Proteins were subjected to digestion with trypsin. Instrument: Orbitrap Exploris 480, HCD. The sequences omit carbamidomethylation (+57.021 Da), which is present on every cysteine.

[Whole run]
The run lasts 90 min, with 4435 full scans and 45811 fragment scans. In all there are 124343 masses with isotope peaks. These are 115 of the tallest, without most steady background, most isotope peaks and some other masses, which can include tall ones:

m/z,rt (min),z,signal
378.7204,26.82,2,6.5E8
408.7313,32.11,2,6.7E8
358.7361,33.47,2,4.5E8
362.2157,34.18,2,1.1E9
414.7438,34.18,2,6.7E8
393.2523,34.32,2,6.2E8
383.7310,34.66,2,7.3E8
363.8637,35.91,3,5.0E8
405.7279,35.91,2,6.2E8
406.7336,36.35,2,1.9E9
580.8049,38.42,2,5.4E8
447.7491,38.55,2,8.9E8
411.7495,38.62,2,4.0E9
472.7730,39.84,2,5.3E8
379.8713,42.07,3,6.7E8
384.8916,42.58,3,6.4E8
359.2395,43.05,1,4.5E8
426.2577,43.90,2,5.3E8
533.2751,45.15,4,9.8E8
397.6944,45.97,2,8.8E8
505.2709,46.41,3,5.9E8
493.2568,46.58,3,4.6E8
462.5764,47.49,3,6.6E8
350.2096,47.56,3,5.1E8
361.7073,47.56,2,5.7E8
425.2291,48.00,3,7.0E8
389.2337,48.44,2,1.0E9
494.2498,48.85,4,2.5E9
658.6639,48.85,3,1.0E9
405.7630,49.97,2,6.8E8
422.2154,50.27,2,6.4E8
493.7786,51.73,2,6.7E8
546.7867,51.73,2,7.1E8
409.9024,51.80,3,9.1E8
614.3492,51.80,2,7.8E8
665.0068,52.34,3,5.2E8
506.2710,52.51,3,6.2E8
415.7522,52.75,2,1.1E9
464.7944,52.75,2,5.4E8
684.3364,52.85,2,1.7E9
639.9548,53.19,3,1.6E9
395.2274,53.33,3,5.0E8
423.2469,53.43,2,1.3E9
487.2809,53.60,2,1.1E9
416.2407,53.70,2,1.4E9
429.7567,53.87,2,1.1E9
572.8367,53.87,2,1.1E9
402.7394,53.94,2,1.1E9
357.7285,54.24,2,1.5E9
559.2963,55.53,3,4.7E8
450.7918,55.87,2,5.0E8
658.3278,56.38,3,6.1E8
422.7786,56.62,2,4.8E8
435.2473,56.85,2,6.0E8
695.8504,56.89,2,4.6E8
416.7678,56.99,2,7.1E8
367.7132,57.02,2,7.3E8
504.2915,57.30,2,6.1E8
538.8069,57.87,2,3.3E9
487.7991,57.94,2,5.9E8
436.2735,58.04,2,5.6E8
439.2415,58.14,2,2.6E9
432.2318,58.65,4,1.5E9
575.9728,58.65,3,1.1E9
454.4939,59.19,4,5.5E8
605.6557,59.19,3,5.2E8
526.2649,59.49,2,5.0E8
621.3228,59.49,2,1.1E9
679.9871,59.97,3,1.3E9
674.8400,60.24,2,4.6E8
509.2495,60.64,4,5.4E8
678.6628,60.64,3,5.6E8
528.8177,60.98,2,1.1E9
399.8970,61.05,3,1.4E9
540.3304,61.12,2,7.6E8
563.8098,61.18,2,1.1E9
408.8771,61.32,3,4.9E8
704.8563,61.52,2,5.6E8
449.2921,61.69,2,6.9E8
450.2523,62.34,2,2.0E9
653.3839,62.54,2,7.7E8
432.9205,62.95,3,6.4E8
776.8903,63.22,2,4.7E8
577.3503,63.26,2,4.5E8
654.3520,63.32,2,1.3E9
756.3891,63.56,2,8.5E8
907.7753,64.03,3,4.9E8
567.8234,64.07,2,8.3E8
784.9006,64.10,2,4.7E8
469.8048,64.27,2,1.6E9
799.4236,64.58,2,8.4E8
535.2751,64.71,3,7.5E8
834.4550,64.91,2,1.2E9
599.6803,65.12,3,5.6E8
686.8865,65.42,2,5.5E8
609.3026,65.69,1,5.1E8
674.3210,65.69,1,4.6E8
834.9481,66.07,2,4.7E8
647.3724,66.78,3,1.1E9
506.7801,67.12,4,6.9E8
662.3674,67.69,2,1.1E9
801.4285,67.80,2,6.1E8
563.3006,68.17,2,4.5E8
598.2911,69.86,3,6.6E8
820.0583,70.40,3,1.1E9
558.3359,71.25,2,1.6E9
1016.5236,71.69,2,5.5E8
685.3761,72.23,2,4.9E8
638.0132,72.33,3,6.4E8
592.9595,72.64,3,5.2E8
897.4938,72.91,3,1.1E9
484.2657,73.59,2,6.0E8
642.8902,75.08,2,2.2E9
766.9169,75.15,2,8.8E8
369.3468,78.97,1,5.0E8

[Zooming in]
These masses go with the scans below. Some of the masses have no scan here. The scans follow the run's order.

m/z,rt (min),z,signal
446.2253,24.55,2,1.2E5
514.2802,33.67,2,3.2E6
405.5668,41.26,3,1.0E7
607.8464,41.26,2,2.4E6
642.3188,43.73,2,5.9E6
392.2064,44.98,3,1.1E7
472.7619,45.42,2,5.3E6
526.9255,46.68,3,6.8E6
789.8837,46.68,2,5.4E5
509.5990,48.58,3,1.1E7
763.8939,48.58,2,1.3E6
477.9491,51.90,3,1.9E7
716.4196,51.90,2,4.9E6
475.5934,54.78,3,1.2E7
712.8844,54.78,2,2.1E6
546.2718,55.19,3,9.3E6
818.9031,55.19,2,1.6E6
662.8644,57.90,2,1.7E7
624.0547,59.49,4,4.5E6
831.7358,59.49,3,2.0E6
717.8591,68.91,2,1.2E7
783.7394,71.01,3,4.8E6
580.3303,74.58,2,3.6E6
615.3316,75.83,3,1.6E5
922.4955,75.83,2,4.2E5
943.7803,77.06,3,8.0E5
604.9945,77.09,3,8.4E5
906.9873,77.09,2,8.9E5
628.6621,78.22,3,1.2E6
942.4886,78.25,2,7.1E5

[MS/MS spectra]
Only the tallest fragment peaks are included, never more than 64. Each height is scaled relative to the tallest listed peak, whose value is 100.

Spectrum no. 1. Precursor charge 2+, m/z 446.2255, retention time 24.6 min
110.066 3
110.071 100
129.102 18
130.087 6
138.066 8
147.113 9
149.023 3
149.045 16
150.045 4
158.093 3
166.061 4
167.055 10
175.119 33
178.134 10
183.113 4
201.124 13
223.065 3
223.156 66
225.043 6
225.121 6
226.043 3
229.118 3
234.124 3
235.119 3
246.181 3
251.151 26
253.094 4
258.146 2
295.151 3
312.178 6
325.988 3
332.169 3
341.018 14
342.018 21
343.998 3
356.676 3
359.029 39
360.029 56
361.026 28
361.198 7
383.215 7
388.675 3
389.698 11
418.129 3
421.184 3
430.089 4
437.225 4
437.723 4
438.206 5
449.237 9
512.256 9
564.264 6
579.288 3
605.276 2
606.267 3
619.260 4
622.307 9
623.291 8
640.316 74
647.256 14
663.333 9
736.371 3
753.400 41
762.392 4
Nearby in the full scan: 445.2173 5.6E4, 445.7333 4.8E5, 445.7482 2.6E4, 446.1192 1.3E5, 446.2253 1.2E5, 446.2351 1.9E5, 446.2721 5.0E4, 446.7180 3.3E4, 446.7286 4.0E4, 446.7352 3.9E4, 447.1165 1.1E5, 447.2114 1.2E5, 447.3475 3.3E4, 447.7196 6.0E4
Candidates:
1. EVVDHHR	good, 90%
Marked peaks:
110.07 → immonium H
175.12 → y1
201.12 → a2
663.33 → y5
449.24 → y3
312.18 → y2
564.26 → y4
332.17 → y5²⁺
158.09 → y1-NH3
229.12 → b2
295.15 → y2-NH3

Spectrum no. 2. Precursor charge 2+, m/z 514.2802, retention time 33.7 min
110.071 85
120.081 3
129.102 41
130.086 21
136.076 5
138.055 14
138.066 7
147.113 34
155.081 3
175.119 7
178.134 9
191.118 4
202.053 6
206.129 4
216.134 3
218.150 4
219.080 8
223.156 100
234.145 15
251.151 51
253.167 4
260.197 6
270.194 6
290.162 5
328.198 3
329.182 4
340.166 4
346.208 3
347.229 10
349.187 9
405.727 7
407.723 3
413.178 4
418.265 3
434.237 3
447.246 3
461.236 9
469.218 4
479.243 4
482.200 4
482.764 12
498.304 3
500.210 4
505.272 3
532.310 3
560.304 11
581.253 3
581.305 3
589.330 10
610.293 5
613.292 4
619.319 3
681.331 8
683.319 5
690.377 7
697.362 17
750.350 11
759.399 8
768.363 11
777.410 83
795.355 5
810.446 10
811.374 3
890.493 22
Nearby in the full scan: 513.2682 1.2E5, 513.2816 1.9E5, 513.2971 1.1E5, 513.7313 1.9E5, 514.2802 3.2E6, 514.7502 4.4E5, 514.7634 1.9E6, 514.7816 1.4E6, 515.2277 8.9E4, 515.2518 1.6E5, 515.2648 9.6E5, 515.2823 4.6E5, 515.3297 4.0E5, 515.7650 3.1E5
Candidates:
1. HISTGGGASLK	firm, 99%
Marked peaks:
223.16 → a2
110.07 → immonium H
777.41 → y9
251.15 → b2
129.10 → y1-H2O
147.11 → y1
890.49 → y10
130.09 → y1-NH3
750.35 → b9-H2O
768.36 → b9
347.23 → y3
589.33 → y7
681.33 → b8
759.40 → y9-H2O
690.38 → y8
260.20 → y2
610.29 → b7
329.18 → internal-GASL
505.27 → p-H2O²⁺
532.31 → y6
418.27 → y4

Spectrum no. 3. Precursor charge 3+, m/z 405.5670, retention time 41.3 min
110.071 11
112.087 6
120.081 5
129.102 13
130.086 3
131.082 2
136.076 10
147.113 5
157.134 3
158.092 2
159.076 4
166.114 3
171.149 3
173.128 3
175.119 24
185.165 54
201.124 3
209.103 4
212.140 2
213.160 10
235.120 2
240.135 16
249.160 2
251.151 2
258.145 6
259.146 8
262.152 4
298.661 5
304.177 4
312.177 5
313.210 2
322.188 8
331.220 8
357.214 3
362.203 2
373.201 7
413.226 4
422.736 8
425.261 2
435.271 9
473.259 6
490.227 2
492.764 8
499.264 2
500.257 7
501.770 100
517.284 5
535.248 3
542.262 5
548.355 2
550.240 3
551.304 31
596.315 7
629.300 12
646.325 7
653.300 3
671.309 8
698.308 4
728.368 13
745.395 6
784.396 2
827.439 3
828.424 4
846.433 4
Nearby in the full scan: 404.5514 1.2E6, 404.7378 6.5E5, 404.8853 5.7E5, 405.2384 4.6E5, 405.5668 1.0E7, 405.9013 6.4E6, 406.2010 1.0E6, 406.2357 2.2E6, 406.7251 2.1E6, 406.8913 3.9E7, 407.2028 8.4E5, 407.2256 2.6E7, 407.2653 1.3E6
Candidates:
1. LVGTVVEGERR	firm, 99%
Marked peaks:
501.77 → y9²⁺
185.17 → a2
551.30 → y10²⁺
175.12 → y1
240.14 → internal-VGT-H2O
728.37 → y6-NH3
629.30 → y5-NH3
213.16 → b2
331.22 → y2
492.76 → y9-H2O²⁺
259.15 → y4²⁺
422.74 → y7²⁺
500.26 → y4-NH3
373.20 → y6²⁺
646.33 → y5
745.40 → y6
258.15 → internal-VGT
473.26 → y8²⁺
112.09 → immonium R-NH3
517.28 → y4
159.08 → internal-GT
166.11 → y2²⁺
201.12 → internal-TV
827.44 → y7-NH3
357.21 → internal-VGTV
173.13 → internal-TV-CO
313.21 → y2-H2O
158.09 → y1-NH3
131.08 → internal-GT-CO

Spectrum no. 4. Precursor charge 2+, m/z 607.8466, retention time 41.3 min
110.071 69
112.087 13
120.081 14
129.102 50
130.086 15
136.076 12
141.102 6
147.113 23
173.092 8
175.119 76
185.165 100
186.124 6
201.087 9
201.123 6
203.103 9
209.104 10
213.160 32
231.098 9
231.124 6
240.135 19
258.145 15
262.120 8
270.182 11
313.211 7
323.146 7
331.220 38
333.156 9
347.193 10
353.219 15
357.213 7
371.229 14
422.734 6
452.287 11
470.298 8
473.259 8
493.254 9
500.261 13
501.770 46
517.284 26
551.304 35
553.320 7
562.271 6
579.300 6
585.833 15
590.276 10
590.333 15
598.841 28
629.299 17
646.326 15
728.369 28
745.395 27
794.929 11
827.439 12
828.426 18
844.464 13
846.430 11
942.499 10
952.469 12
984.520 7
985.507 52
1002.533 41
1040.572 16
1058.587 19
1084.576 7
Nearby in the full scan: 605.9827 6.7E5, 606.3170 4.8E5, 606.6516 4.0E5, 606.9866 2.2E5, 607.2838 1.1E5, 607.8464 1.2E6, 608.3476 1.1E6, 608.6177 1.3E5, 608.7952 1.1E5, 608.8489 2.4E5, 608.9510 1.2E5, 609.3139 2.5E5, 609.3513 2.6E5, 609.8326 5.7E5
The same neutral mass as scan 3, at another charge and at about the same time. The peaks in common include scan 3's y2, y4, y5, y6, y7²⁺, y8²⁺, y9²⁺ and y10²⁺.
Candidates:
1. LVGTVVEGERR	firm, 99%
Marked peaks:
185.17 → a2
175.12 → y1
985.51 → y9-NH3
501.77 → y9²⁺
1002.53 → y9
331.22 → y2
551.30 → y10²⁺
213.16 → b2
598.84 → p-H2O²⁺
728.37 → y6-NH3
745.40 → y6
517.28 → y4
240.14 → internal-VGT-H2O
629.30 → y5-NH3
1040.57 → b10
258.15 → internal-VGT
646.33 → y5
353.22 → b4-H2O
371.23 → b4
500.26 → y4-NH3
844.46 → y7
112.09 → immonium R-NH3
827.44 → y7-NH3
452.29 → b5-H2O
270.18 → b3
493.25 → y9-NH3²⁺
470.30 → b5
473.26 → y8²⁺
984.52 → y9-H2O
357.21 → internal-VGTV
313.21 → y2-H2O
1084.58 → y10-NH3
201.12 → internal-TV
422.73 → y7²⁺

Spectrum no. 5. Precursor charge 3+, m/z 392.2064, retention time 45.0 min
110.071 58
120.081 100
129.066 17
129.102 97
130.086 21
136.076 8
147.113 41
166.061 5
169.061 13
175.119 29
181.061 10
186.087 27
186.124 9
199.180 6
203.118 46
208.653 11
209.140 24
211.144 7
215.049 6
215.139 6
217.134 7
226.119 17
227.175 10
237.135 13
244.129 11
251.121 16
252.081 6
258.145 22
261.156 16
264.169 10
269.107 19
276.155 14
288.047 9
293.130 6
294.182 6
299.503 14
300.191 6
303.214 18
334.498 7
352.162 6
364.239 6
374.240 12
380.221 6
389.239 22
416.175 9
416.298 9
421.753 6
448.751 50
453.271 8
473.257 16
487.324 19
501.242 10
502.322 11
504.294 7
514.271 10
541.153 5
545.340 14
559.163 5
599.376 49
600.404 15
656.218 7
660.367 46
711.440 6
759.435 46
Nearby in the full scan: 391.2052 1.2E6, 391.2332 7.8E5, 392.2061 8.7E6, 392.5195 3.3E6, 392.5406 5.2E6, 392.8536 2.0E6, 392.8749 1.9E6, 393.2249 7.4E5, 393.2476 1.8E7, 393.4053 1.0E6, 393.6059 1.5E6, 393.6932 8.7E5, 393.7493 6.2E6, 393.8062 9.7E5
Candidates:
1. FMHVDELKR	firm, 99%
Marked peaks:
120.08 → immonium F
110.07 → immonium H
448.75 → y7²⁺
660.37 → y5
759.44 → y6
175.12 → y1
303.21 → y2
251.12 → a2
545.34 → y4
299.50 → y7³⁺
208.65 → y3²⁺
514.27 → y8²⁺
264.17 → y4-H2O²⁺
416.30 → y3
416.18 → b3
352.16 → internal-HVD
380.22 → y6²⁺

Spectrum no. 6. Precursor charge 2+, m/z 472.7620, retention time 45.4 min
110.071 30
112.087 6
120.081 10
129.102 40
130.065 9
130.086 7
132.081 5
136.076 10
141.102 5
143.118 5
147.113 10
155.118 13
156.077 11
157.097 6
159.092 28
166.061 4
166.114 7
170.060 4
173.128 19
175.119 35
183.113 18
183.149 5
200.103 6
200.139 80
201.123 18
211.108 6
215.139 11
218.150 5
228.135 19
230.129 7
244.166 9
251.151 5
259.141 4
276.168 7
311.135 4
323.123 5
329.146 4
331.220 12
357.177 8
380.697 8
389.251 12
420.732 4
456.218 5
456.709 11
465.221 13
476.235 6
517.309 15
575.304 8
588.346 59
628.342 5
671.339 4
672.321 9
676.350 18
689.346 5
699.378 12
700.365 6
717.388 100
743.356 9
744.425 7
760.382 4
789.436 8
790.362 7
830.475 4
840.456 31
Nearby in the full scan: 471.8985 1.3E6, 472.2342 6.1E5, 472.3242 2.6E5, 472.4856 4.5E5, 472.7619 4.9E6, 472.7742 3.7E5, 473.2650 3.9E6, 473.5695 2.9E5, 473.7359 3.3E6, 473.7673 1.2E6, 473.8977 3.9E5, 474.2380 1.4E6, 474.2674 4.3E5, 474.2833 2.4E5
Candidates:
1. NLEAQITR	firm, 99%
Marked peaks:
717.39 → y6
200.14 → a2
588.35 → y5
175.12 → y1
228.14 → b2
517.31 → y4
699.38 → y6-H2O
389.25 → y3
215.14 → internal-IT
357.18 → b3
276.17 → y2
700.37 → y6-NH3
200.10 → internal-AQ
112.09 → immonium R-NH3
211.11 → b2-NH3
259.14 → y2-NH3
329.15 → internal-EAQ
830.48 → y7
311.14 → internal-EAQ-H2O

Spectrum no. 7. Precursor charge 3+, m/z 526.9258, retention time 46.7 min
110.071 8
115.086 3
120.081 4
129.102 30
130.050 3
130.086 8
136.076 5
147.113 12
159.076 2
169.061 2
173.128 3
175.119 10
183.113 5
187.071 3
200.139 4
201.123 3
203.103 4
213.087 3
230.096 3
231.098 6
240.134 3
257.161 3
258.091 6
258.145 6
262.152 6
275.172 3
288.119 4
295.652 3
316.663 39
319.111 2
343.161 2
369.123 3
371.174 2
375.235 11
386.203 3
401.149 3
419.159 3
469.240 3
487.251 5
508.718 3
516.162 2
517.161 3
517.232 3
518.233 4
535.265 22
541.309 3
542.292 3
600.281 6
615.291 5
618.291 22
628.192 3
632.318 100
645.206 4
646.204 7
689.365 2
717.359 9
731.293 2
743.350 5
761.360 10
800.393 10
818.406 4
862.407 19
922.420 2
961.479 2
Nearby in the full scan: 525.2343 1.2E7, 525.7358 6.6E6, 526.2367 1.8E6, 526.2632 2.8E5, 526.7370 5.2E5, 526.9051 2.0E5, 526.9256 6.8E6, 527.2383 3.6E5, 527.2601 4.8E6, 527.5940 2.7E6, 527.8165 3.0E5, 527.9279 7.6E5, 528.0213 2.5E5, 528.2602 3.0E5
Candidates:
1. AKGETMVTEPCLSR	firm, 99%
Marked peaks:
632.32 → y5
316.66 → y5²⁺
535.27 → y4
618.29 → b6
862.41 → y7
375.24 → y3
800.39 → b8-H2O
175.12 → y1
761.36 → y6
717.36 → b7
258.09 → internal-PC
231.10 → internal-ET
262.15 → y2
600.28 → b6-H2O
487.25 → b5
743.35 → y6-H2O
183.11 → b2-NH3
615.29 → y5-NH3
203.10 → internal-ET-CO
818.41 → b8
200.14 → b2
288.12 → internal-GET
120.08 → b3-H2O²⁺
213.09 → internal-ET-H2O
230.10 → internal-PC-CO
469.24 → b5-H2O
386.20 → b4
257.16 → b3
187.07 → internal-GE
173.13 → internal-VT-CO
419.16 → internal-GETM
240.13 → b3-NH3
201.12 → internal-VT
961.48 → y8
159.08 → internal-GE-CO
371.17 → internal-PCL
689.37 → a7
169.06 → internal-GE-H2O

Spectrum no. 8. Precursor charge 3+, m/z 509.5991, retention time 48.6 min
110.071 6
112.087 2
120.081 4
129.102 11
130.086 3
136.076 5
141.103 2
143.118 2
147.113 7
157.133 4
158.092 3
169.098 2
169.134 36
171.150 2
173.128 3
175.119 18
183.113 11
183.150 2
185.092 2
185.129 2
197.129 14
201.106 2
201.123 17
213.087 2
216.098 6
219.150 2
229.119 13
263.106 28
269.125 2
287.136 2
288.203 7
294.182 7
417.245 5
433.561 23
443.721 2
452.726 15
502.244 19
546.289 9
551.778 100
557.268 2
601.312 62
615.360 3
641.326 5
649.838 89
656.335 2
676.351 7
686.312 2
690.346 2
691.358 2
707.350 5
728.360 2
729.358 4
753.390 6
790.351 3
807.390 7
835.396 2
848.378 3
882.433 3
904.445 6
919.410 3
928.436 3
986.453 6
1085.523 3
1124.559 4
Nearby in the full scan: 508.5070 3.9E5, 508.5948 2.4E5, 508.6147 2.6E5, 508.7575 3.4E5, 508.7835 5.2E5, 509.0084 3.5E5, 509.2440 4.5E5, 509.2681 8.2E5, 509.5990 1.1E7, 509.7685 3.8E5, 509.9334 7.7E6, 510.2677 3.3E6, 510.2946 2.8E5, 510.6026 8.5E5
Candidates:
1. LDPVVGREDEIER	firm, 99%
Marked peaks:
551.78 → y9²⁺
649.84 → y11²⁺
601.31 → y10²⁺
169.13 → internal-PV-CO
433.56 → y11³⁺
502.24 → y8²⁺
175.12 → y1
201.12 → a2
197.13 → internal-PV
229.12 → b2
546.29 → y4
986.45 → y8-NH3
417.25 → y3
707.35 → y12²⁺
641.33 → y11-NH3²⁺
1085.52 → y9-NH3
790.35 → y6
158.09 → y1-NH3
213.09 → internal-DP
185.09 → internal-DP-CO
112.09 → immonium R-NH3
287.14 → y2-NH3

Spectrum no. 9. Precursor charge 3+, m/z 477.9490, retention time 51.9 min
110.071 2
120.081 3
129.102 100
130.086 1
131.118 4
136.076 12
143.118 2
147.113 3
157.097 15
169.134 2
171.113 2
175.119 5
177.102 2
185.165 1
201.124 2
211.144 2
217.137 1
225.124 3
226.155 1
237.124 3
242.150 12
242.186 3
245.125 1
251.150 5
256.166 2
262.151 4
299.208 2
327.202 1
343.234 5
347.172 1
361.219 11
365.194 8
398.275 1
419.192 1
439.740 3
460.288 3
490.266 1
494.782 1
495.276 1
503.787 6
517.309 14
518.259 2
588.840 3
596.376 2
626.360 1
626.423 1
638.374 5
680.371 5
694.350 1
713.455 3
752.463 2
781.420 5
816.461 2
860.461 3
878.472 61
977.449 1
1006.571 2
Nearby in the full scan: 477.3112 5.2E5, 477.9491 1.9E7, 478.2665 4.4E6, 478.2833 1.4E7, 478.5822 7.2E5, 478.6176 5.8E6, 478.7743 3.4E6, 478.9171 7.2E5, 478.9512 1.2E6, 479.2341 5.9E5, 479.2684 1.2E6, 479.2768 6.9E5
Candidates:
1. GVVGLKPTYGVVSR	firm, 99%
Marked peaks:
129.10 → a2
878.47 → y8
157.10 → b2
517.31 → y5
136.08 → immonium Y
361.22 → y3
503.79 → y9²⁺
680.37 → y6
175.12 → y1
781.42 → y7
638.37 → y12²⁺
262.15 → y2
860.46 → y8-H2O
242.19 → internal-LK
439.74 → y8²⁺
460.29 → y4
588.84 → y11²⁺
1006.57 → y9
143.12 → internal-GL-CO
299.21 → internal-GLK
752.46 → b8
518.26 → internal-PTYGV
256.17 → b3
171.11 → internal-GL
245.13 → y2-NH3
494.78 → y9-H2O²⁺
490.27 → internal-KPTY
495.28 → y9-NH3²⁺
327.20 → internal-KPT
419.19 → internal-PTYG
226.16 → internal-KP
398.28 → internal-VGLK

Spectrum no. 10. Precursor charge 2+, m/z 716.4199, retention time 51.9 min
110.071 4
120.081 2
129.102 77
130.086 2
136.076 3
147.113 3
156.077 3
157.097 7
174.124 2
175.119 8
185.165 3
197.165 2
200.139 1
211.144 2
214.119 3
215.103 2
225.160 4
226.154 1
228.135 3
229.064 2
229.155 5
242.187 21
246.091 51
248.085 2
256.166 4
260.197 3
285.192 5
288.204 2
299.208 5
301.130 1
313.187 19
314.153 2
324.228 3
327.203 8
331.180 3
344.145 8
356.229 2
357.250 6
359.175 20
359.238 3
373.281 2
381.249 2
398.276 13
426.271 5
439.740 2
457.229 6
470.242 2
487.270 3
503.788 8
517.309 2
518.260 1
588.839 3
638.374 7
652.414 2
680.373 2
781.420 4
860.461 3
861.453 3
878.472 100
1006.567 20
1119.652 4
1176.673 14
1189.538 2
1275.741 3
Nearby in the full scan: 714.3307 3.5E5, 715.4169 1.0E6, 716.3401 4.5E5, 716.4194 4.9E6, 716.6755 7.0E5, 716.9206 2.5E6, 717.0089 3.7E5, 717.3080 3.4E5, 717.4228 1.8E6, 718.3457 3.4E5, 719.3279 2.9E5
Same neutral mass as scan 9, at another charge and at about the same time. The peaks in common include that scan's y6, y7, y8, y8²⁺, y9, y9²⁺, y11²⁺ and y12²⁺.
Candidates:
1. GVVGLKPTYGVVSR	firm, 99%
Marked peaks:
878.47 → y8
129.10 → a2
242.19 → internal-LK
1006.57 → y9
313.19 → b4
1176.67 → y11
398.28 → a5
175.12 → y1
327.20 → internal-KPT
503.79 → y9²⁺
638.37 → y12²⁺
157.10 → b2
426.27 → b5
299.21 → internal-GLK
285.19 → a4
256.17 → b3
781.42 → y7
1119.65 → y10
1275.74 → y12
136.08 → immonium Y
588.84 → y11²⁺
860.46 → y8-H2O
861.45 → y8-NH3
439.74 → y8²⁺
517.31 → y5
680.37 → y6
518.26 → internal-PTYGV
226.15 → internal-KP

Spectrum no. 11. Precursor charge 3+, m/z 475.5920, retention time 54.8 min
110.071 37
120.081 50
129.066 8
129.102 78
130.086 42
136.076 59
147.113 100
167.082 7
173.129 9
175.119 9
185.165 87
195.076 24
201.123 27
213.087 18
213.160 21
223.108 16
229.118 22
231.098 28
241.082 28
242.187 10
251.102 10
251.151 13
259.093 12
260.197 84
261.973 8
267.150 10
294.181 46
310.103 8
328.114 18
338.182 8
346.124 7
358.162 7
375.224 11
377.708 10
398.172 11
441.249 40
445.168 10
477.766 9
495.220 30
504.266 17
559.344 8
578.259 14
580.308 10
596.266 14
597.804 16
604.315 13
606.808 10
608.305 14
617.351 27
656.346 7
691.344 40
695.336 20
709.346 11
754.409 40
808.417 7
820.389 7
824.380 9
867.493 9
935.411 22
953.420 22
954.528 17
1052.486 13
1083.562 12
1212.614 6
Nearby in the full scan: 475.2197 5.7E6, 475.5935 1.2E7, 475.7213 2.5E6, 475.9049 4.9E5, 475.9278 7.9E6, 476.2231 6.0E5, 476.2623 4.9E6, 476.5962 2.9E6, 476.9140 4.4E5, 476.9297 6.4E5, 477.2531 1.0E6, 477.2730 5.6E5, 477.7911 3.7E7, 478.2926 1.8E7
Candidates:
1. IVEESIHIEDLK	firm, 99%
Marked peaks:
147.11 → y1
185.17 → a2
260.20 → y2
129.10 → y1-H2O
130.09 → y1-NH3
754.41 → y6
110.07 → immonium H
495.22 → internal-HIED
241.08 → internal-EE-H2O
231.10 → internal-EE-CO
201.12 → internal-SI
617.35 → y5
229.12 → internal-VE
213.16 → b2
328.11 → internal-EES-H2O
954.53 → y8
504.27 → y4
597.80 → y10-H2O²⁺
251.15 → internal-IH
1083.56 → y9
259.09 → internal-EE
375.22 → y3
606.81 → y10²⁺
242.19 → y2-H2O
377.71 → y6²⁺
477.77 → y8²⁺
867.49 → y7
173.13 → internal-SI-CO
338.18 → internal-SIH
808.42 → b7
346.12 → internal-EES
358.16 → internal-VEE
656.35 → y11²⁺
1212.61 → y10

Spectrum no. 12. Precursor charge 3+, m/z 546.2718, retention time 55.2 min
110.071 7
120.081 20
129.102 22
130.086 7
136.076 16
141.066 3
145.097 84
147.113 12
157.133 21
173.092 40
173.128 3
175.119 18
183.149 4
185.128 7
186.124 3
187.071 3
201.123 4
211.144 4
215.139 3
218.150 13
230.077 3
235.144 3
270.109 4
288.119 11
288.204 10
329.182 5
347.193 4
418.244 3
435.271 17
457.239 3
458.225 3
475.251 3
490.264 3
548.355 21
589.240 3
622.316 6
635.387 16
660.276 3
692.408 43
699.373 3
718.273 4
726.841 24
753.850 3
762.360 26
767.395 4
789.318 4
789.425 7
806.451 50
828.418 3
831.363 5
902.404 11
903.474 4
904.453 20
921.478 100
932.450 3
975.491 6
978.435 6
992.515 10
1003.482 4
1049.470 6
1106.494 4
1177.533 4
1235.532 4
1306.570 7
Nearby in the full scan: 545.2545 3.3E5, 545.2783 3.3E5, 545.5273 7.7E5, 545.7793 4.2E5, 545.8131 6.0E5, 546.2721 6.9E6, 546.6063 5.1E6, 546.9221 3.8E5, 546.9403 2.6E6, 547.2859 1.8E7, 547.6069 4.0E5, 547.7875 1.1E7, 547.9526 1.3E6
Candidates:
1. LAGMREDELFQEAK	firm, 99%
Marked peaks:
762.36 → y13²⁺
726.84 → y12²⁺
129.10 → y1-H2O
157.13 → a2
120.08 → immonium F
218.15 → y2
147.11 → y1
902.40 → b8
185.13 → b2
130.09 → y1-NH3
622.32 → y5
329.18 → y3-H2O
347.19 → y3
201.12 → y2-NH3
457.24 → y4-H2O
475.25 → y4
753.85 → y13-NH3²⁺
458.23 → y4-NH3

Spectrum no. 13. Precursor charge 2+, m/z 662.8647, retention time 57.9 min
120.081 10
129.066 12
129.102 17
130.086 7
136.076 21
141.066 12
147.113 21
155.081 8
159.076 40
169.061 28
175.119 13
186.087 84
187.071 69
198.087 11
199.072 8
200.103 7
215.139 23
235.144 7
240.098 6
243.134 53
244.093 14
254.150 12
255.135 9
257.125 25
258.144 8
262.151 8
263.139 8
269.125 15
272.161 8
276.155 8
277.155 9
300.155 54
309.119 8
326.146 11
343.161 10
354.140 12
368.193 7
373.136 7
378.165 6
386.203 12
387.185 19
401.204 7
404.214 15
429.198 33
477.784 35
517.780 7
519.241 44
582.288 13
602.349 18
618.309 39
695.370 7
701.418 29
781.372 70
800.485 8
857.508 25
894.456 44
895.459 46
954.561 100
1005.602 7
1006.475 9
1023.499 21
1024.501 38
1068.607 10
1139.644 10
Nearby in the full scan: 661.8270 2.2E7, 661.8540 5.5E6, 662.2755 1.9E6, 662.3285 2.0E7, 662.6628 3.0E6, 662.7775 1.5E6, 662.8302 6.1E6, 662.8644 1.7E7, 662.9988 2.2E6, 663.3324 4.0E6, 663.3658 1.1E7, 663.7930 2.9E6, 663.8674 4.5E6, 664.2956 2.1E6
Candidates:
1. GQANPGVVNDLLK	firm, 99%
Marked peaks:
954.56 → y9
186.09 → b2
477.78 → y9²⁺
701.42 → y6
169.06 → b2-NH3
257.13 → b3
857.51 → y8
147.11 → y1
602.35 → y5
129.10 → y1-H2O
269.13 → internal-NPG
582.29 → internal-PGVVND
354.14 → b4-NH3
254.15 → internal-PGV
343.16 → internal-NDL
1068.61 → y10
1139.64 → y11
800.49 → y7
130.09 → y1-NH3
368.19 → internal-NPGV
240.10 → b3-NH3

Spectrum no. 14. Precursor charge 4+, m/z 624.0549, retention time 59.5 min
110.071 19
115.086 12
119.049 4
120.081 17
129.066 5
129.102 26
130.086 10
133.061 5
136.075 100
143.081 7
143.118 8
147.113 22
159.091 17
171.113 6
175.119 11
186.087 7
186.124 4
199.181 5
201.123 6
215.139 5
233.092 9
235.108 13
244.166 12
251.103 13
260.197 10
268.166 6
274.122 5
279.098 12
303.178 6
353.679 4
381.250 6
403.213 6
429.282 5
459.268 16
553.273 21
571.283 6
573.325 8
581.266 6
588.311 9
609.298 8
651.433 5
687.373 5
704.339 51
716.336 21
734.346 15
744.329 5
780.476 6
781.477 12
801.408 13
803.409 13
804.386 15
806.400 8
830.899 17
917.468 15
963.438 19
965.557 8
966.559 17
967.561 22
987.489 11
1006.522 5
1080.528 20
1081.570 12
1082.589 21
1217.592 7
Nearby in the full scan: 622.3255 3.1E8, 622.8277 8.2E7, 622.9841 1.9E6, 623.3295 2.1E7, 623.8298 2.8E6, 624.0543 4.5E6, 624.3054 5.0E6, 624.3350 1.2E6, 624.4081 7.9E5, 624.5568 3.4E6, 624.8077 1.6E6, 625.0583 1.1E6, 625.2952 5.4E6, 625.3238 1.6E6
Candidates:
1. EGIRDYVGADSLHYLSEEGVQR	firm, 99%
Marked peaks:
136.08 → immonium Y
716.34 → b6-H2O
553.27 → b5-H2O
1080.53 → y9
110.07 → immonium H
830.90 → y15²⁺
459.27 → y4
804.39 → y7
734.35 → b6
917.47 → y8
175.12 → y1
588.31 → y5
609.30 → y10²⁺
1217.59 → y10
303.18 → y2
571.28 → b5

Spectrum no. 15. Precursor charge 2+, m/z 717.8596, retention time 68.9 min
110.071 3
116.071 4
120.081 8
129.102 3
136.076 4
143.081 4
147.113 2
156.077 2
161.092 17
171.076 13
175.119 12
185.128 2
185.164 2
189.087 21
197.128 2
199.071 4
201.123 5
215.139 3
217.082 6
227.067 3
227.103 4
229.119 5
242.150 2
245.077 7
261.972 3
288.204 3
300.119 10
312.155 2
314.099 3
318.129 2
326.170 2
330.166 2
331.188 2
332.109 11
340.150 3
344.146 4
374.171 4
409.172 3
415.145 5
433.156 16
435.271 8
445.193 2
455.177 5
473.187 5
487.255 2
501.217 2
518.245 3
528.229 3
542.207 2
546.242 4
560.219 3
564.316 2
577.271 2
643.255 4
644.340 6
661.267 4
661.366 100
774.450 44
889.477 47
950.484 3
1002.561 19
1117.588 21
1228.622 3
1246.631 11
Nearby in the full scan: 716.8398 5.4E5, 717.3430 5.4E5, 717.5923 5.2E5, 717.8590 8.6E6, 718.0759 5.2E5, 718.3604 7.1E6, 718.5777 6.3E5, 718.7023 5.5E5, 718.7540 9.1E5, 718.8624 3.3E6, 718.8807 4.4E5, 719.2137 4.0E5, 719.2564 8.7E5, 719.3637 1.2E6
Candidates:
1. TSEDLDIPEFLR	firm, 99%
Marked peaks:
661.37 → y5
889.48 → y7
774.45 → y6
1117.59 → y9
189.09 → b2
1002.56 → y8
161.09 → a2
433.16 → b4
171.08 → b2-H2O
175.12 → y1
332.11 → internal-SED
1246.63 → y10
300.12 → b3-H2O
435.27 → y3
120.08 → immonium F
245.08 → internal-ED
217.08 → internal-SE
644.34 → y5-NH3
229.12 → internal-DL
415.15 → b4-H2O
473.19 → internal-EDLD
201.12 → internal-DL-CO
661.27 → b6
374.17 → internal-PEF
344.15 → internal-DLD
643.26 → b6-H2O
546.24 → b5
199.07 → internal-SE-H2O
227.10 → internal-PE
1228.62 → y10-H2O
518.25 → a5
288.20 → y2
314.10 → internal-SED-H2O
528.23 → b5-H2O
227.07 → internal-ED-H2O
564.32 → y4
318.13 → b3
487.26 → internal-IPEF
326.17 → internal-DIP
445.19 → internal-SEDL

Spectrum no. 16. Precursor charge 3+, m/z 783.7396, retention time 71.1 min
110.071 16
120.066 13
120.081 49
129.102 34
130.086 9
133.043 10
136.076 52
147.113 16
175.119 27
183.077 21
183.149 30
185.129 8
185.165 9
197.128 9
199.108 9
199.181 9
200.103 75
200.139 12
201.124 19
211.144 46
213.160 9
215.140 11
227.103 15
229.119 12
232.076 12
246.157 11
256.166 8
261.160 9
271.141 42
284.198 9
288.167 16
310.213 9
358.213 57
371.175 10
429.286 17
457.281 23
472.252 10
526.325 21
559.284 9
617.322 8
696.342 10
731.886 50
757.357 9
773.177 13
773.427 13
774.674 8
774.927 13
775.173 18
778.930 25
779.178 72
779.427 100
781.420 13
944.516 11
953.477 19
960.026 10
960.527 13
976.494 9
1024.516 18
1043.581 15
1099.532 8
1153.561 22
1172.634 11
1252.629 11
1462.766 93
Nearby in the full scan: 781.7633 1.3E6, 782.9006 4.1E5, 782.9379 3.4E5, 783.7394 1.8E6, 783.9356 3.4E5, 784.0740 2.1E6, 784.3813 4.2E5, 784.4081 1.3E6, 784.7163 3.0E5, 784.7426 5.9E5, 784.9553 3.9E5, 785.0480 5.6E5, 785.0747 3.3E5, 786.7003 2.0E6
Candidates:
1. AQACPLFVPLVEAGLSHSPEAR	firm, 99%
Marked peaks:
1462.77 → y14
200.10 → b2
358.21 → internal-PLF
731.89 → y14²⁺
120.08 → immonium F
271.14 → b3
175.12 → y1
457.28 → internal-PLFV
1153.56 → y11
183.08 → b2-NH3
953.48 → y9
1024.52 → y10
110.07 → immonium H
960.53 → y18²⁺ isotope
781.42 → y15²⁺
1252.63 → y12
246.16 → y2
960.03 → y18²⁺
696.34 → y6
133.04 → immonium C(cam)
472.25 → y4
371.18 → internal-CPL
559.28 → y5
310.21 → internal-VPL

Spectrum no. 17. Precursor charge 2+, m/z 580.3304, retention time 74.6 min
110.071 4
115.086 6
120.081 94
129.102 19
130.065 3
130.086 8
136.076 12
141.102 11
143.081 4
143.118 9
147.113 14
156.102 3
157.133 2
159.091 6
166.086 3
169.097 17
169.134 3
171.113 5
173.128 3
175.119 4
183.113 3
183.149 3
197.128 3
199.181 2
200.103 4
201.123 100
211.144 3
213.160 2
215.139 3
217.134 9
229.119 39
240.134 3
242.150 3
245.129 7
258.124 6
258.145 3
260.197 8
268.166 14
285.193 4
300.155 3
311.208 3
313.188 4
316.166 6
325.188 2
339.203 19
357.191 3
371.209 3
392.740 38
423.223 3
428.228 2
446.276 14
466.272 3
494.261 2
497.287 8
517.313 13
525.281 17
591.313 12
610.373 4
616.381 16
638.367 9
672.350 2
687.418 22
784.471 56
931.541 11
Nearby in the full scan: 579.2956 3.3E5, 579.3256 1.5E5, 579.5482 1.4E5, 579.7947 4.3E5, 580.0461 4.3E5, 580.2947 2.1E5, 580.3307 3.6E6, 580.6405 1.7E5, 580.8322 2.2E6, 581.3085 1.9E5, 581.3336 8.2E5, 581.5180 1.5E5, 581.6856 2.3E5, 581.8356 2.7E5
Candidates:
1. DIFPAVAWLK	firm, 99%
Marked peaks:
201.12 → a2
120.08 → immonium F
784.47 → y7
229.12 → b2
392.74 → y7²⁺
687.42 → y6
339.20 → internal-PAVA
129.10 → y1-H2O
169.10 → internal-PA
525.28 → internal-PAVAW
616.38 → y5
268.17 → internal-PAV
446.28 → y3
147.11 → y1
517.31 → y4
141.10 → internal-PA-CO
931.54 → y8
143.12 → internal-AV-CO
217.13 → internal-FP-CO
638.37 → internal-PAVAWL
260.20 → y2
130.09 → y1-NH3
245.13 → internal-FP
258.12 → internal-AW
316.17 → internal-FPA
159.09 → immonium W
171.11 → internal-AV
242.15 → internal-AVA
371.21 → internal-AWL
466.27 → y8²⁺
357.19 → internal-VAW
428.23 → internal-AVAW

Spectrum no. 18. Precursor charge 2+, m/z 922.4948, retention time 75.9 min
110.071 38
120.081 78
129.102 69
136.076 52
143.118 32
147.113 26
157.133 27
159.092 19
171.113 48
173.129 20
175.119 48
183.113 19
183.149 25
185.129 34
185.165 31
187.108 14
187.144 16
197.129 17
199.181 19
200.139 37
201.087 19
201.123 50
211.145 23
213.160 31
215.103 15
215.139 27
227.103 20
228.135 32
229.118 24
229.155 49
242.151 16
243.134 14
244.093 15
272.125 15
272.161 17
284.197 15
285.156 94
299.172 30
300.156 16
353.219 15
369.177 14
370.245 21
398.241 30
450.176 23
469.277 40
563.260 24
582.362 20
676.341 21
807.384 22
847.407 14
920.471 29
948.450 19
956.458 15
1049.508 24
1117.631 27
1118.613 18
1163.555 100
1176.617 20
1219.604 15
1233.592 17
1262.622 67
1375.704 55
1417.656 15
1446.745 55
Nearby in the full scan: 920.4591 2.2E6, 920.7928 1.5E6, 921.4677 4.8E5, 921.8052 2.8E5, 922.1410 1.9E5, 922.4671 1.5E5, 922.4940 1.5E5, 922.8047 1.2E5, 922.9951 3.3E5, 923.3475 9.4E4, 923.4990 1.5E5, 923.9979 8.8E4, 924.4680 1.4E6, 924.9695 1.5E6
Candidates:
1. AVNIALVNELMLLCDR	firm, 99%
Marked peaks:
1163.56 → y9
285.16 → b3
1262.62 → y10
1375.70 → y11
1446.75 → y12
171.11 → b2
175.12 → y1
469.28 → b5
143.12 → a2
398.24 → b4
299.17 → internal-NIA
920.47 → y7
1049.51 → y8
563.26 → y4
450.18 → y3
807.38 → y6
676.34 → y5
370.25 → a4
582.36 → b6
284.20 → internal-ALV

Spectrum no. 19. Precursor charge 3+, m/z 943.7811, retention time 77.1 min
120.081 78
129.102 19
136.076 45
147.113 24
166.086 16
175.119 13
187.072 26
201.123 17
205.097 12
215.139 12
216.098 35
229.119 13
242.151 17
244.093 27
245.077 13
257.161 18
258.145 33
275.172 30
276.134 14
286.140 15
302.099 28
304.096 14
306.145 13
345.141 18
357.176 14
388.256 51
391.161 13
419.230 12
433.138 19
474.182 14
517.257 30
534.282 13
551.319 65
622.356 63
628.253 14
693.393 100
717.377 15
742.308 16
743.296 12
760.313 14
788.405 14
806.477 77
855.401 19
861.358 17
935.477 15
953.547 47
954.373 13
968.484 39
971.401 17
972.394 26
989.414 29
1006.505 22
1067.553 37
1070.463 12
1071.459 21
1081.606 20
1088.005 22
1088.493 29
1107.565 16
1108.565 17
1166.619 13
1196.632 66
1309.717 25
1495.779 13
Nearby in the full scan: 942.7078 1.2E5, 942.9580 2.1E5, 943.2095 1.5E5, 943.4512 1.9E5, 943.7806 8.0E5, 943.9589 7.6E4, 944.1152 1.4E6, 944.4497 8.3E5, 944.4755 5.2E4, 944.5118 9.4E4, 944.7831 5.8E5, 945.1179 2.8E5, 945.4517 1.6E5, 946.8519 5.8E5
Candidates:
1. TNEETANTGAVMDGEIDQFIAAYLQK	firm, 99%
Marked peaks:
693.39 → y6
120.08 → immonium F
806.48 → y7
1196.63 → y10
551.32 → y4
622.36 → y5
388.26 → y3
953.55 → y8
136.08 → immonium Y
216.10 → b2
258.15 → y2-NH3
275.17 → y2
989.41 → b10
1088.49 → b11
302.10 → internal-DGE
244.09 → internal-NE
187.07 → internal-GE
972.39 → b10-NH3
1309.72 → y11
147.11 → y1
1071.46 → b11-NH3
1081.61 → y9
129.10 → y1-H2O
433.14 → internal-MDGE
345.14 → b3
257.16 → y2-H2O
242.15 → internal-LQ
861.36 → b8
201.12 → internal-ID-CO
971.40 → b10-H2O
742.31 → b7-H2O
628.25 → b6-H2O
474.18 → b4
304.10 → internal-MDG
357.18 → internal-IDQ
760.31 → b7
276.13 → internal-QF
1495.78 → y13
229.12 → internal-ID
306.15 → internal-AAY
391.16 → internal-DQF
419.23 → internal-IAAY
Likely also present: FVQDHDLIVVADEIYSDLSYGGSHTAFASLPNMR/4 at m/z 942.71, with y1 175.12, y4 517.26, y6 717.38, y7 788.41, b7 855.40, y8 935.48, b8 968.48, b9 1067.55, y10 1107.57, b10 1166.62

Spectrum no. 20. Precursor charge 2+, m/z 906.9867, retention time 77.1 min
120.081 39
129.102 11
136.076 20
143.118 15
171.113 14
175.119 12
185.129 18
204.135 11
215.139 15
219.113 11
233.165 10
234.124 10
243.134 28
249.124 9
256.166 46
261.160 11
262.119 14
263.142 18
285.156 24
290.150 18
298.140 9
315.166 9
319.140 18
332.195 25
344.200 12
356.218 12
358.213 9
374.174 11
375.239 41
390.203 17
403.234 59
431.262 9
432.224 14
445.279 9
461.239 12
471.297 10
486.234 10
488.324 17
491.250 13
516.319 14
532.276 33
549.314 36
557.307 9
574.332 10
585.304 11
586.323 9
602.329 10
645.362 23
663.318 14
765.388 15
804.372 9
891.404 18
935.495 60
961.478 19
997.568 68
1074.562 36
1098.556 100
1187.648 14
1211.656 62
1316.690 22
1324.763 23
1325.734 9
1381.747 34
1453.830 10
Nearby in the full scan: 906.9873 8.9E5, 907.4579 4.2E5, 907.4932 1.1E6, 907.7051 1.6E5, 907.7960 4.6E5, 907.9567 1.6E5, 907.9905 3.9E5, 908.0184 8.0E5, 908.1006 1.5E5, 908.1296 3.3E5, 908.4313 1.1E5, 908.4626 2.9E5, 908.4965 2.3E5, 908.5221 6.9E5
Candidates:
1. AVNFGLIYGLTDFGLGR	firm, 99%
Marked peaks:
1098.56 → y10
935.50 → b9
120.08 → immonium F
549.31 → y5
1381.75 → y13
285.16 → b3
136.08 → immonium Y
319.14 → internal-NFG
143.12 → a2
765.39 → y7
171.11 → b2
432.22 → b4
175.12 → y1
585.30 → b6-NH3
574.33 → a6
602.33 → b6
Likely also present: TFYHPTTLLIEIADTLSDEEVQGK/3 at m/z 907.46, with y2 204.14, b2 249.12, y3 332.20, y4 431.26, y7 804.37, y8 891.40, b8 961.48, b9 1074.56, b10 1187.65, b11 1316.69

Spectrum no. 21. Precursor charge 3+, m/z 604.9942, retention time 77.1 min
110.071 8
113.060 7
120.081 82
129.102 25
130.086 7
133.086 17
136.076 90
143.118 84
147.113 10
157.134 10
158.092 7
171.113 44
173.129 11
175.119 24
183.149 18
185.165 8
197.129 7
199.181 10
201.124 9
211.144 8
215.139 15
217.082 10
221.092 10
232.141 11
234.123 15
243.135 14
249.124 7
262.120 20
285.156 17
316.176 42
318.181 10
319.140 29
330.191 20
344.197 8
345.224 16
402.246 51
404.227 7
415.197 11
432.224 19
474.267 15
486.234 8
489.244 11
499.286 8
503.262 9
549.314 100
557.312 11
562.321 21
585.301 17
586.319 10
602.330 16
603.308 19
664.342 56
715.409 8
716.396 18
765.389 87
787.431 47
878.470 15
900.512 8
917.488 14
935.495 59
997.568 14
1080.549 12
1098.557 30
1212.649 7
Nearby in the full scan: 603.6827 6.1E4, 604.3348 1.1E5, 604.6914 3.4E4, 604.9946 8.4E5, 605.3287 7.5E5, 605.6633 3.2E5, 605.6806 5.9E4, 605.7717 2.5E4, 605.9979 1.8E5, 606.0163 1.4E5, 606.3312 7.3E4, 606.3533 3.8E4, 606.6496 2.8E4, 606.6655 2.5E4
Same neutral mass as scan 20, at another charge and at about the same time. The peaks in common include scan 20's b3, b4, b6, b9, y1, y5, y7 and y10.
Candidates:
1. AVNFGLIYGLTDFGLGR	firm, 99%
Marked peaks:
549.31 → y5
136.08 → immonium Y
765.39 → y7
143.12 → a2
120.08 → immonium F
935.50 → b9
664.34 → y6
402.25 → y4
171.11 → b2
1098.56 → y10
319.14 → internal-NFG
175.12 → y1
262.12 → internal-NF
432.22 → b4
285.16 → b3
585.30 → b6-NH3
602.33 → b6
345.22 → y3
878.47 → b8
215.14 → internal-LT
234.12 → internal-NF-CO
917.49 → b9-H2O
1080.55 → y10-H2O
489.24 → b5
415.20 → b4-NH3
232.14 → y2
217.08 → internal-TD
221.09 → internal-YG
318.18 → internal-FGL
715.41 → b7
197.13 → internal-LT-H2O
158.09 → y1-NH3
404.23 → a4
Likely also present: FTIELITPIAIEEGLR/3 at m/z 605.68, with b2 249.12, y4 474.27, y5 603.31, y6 716.40, y7 787.43, y8 900.51, y9 997.57

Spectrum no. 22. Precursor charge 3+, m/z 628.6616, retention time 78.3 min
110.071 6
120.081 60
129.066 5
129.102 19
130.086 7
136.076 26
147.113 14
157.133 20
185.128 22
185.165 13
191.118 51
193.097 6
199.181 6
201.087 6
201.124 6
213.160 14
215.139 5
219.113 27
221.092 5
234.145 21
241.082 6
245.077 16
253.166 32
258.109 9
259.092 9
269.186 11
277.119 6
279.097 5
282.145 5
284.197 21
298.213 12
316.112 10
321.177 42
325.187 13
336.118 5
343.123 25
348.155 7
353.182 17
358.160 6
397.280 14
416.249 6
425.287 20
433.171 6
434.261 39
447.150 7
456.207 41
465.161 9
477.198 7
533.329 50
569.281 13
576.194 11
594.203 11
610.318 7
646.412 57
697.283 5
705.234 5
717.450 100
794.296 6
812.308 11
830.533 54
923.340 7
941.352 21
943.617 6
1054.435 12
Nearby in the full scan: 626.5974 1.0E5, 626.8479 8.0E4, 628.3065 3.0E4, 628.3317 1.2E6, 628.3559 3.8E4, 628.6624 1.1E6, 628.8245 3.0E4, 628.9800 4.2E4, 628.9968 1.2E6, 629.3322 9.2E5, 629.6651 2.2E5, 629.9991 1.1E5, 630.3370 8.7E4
Candidates:
1. AFEEGYDEIIAIVLSSK	firm, 99%
Marked peaks:
717.45 → y7
120.08 → immonium F
646.41 → y6
830.53 → y8
191.12 → a2
533.33 → y5
321.18 → y3
434.26 → y4
219.11 → b2
136.08 → immonium Y
185.13 → internal-IA
284.20 → internal-AIV
234.15 → y2
941.35 → b8
157.13 → internal-IA-CO
129.10 → y1-H2O
245.08 → internal-DE
147.11 → y1
213.16 → internal-IV
397.28 → internal-IAIV
185.17 → internal-IV-CO
1054.44 → b9
298.21 → internal-IIA
812.31 → b7
316.11 → internal-EEG
259.09 → internal-EE
465.16 → internal-EGYD
348.16 → b3
477.20 → b4
923.34 → b8-H2O
130.09 → y1-NH3
416.25 → y4-H2O
358.16 → internal-DEI
943.62 → y9
193.10 → internal-GY-CO
277.12 → internal-FE
794.30 → b7-H2O
241.08 → internal-EE-H2O
201.12 → internal-LS
336.12 → internal-GYD
221.09 → internal-GY
697.28 → b6
279.10 → internal-YD

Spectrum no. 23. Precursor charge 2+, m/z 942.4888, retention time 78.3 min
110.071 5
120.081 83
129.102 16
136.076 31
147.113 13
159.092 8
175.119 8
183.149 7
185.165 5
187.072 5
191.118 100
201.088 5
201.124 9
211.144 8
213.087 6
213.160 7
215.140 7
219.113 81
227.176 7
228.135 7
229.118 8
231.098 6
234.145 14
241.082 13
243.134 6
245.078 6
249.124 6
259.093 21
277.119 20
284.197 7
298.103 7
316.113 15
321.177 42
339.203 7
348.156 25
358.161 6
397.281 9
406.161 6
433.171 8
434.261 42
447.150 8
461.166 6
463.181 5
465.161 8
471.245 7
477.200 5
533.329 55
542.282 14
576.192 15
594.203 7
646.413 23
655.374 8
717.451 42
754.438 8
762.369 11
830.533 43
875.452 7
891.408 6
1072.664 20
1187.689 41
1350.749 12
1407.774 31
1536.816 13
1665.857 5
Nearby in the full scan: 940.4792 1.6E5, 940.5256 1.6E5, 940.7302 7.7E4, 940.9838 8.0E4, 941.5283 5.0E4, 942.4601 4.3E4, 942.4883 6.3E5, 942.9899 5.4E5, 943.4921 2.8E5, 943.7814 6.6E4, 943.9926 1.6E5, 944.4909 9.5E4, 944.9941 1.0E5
The same neutral mass as scan 22, in a different charge state and at about the same time. Recurring here: scan 22's y1, y2, y3, y4, y5, y6, y7 and y8.
Candidates:
1. AFEEGYDEIIAIVLSSK	firm, 99%
Marked peaks:
191.12 → a2
120.08 → immonium F
219.11 → b2
533.33 → y5
830.53 → y8
434.26 → y4
717.45 → y7
321.18 → y3
1187.69 → y11
1407.77 → y13
136.08 → immonium Y
348.16 → b3
646.41 → y6
259.09 → internal-EE
277.12 → internal-FE
1072.66 → y10
129.10 → y1-H2O
316.11 → internal-EEG
234.15 → y2
1536.82 → y14
147.11 → y1
241.08 → internal-EE-H2O
1350.75 → y12
397.28 → internal-IAIV
201.12 → internal-LS
465.16 → internal-EGYD
284.20 → internal-AIV
215.14 → internal-EI-CO
298.10 → internal-EEG-H2O
471.25 → internal-DEII
213.16 → internal-IV
227.18 → internal-II
358.16 → internal-DEI
406.16 → internal-FEE
243.13 → internal-EI
245.08 → internal-DE
231.10 → internal-EE-CO
249.12 → internal-FE-CO
185.17 → internal-IV-CO
463.18 → internal-FEEG
187.07 → internal-EG
1665.86 → y15
477.20 → b4

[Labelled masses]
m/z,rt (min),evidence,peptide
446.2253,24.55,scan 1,EVVDHHR
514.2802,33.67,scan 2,HISTGGGASLK
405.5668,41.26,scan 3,LVGTVVEGERR
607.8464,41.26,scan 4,LVGTVVEGERR
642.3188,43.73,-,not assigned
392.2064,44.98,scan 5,FMHVDELKR
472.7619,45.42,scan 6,NLEAQITR
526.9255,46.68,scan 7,AKGETMVTEPCLSR
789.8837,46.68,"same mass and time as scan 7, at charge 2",AKGETMVTEPCLSR
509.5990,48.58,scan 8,LDPVVGREDEIER
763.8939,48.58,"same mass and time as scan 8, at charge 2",LDPVVGREDEIER
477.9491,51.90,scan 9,GVVGLKPTYGVVSR
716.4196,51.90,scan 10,GVVGLKPTYGVVSR
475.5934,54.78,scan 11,IVEESIHIEDLK
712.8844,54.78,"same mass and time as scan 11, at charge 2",IVEESIHIEDLK
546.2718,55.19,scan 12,LAGMREDELFQEAK
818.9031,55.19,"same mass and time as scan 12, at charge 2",LAGMREDELFQEAK
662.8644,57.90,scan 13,GQANPGVVNDLLK
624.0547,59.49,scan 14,EGIRDYVGADSLHYLSEEGVQR
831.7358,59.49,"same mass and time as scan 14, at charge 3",EGIRDYVGADSLHYLSEEGVQR
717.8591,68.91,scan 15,TSEDLDIPEFLR
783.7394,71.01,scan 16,AQACPLFVPLVEAGLSHSPEAR
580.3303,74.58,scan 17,DIFPAVAWLK
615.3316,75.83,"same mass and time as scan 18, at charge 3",AVNIALVNELMLLCDR
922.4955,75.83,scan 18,AVNIALVNELMLLCDR
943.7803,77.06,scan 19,TNEETANTGAVMDGEIDQFIAAYLQK
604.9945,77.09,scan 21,AVNFGLIYGLTDFGLGR
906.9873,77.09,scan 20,AVNFGLIYGLTDFGLGR
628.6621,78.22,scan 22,AFEEGYDEIIAIVLSSK
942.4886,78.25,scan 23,AFEEGYDEIIAIVLSSK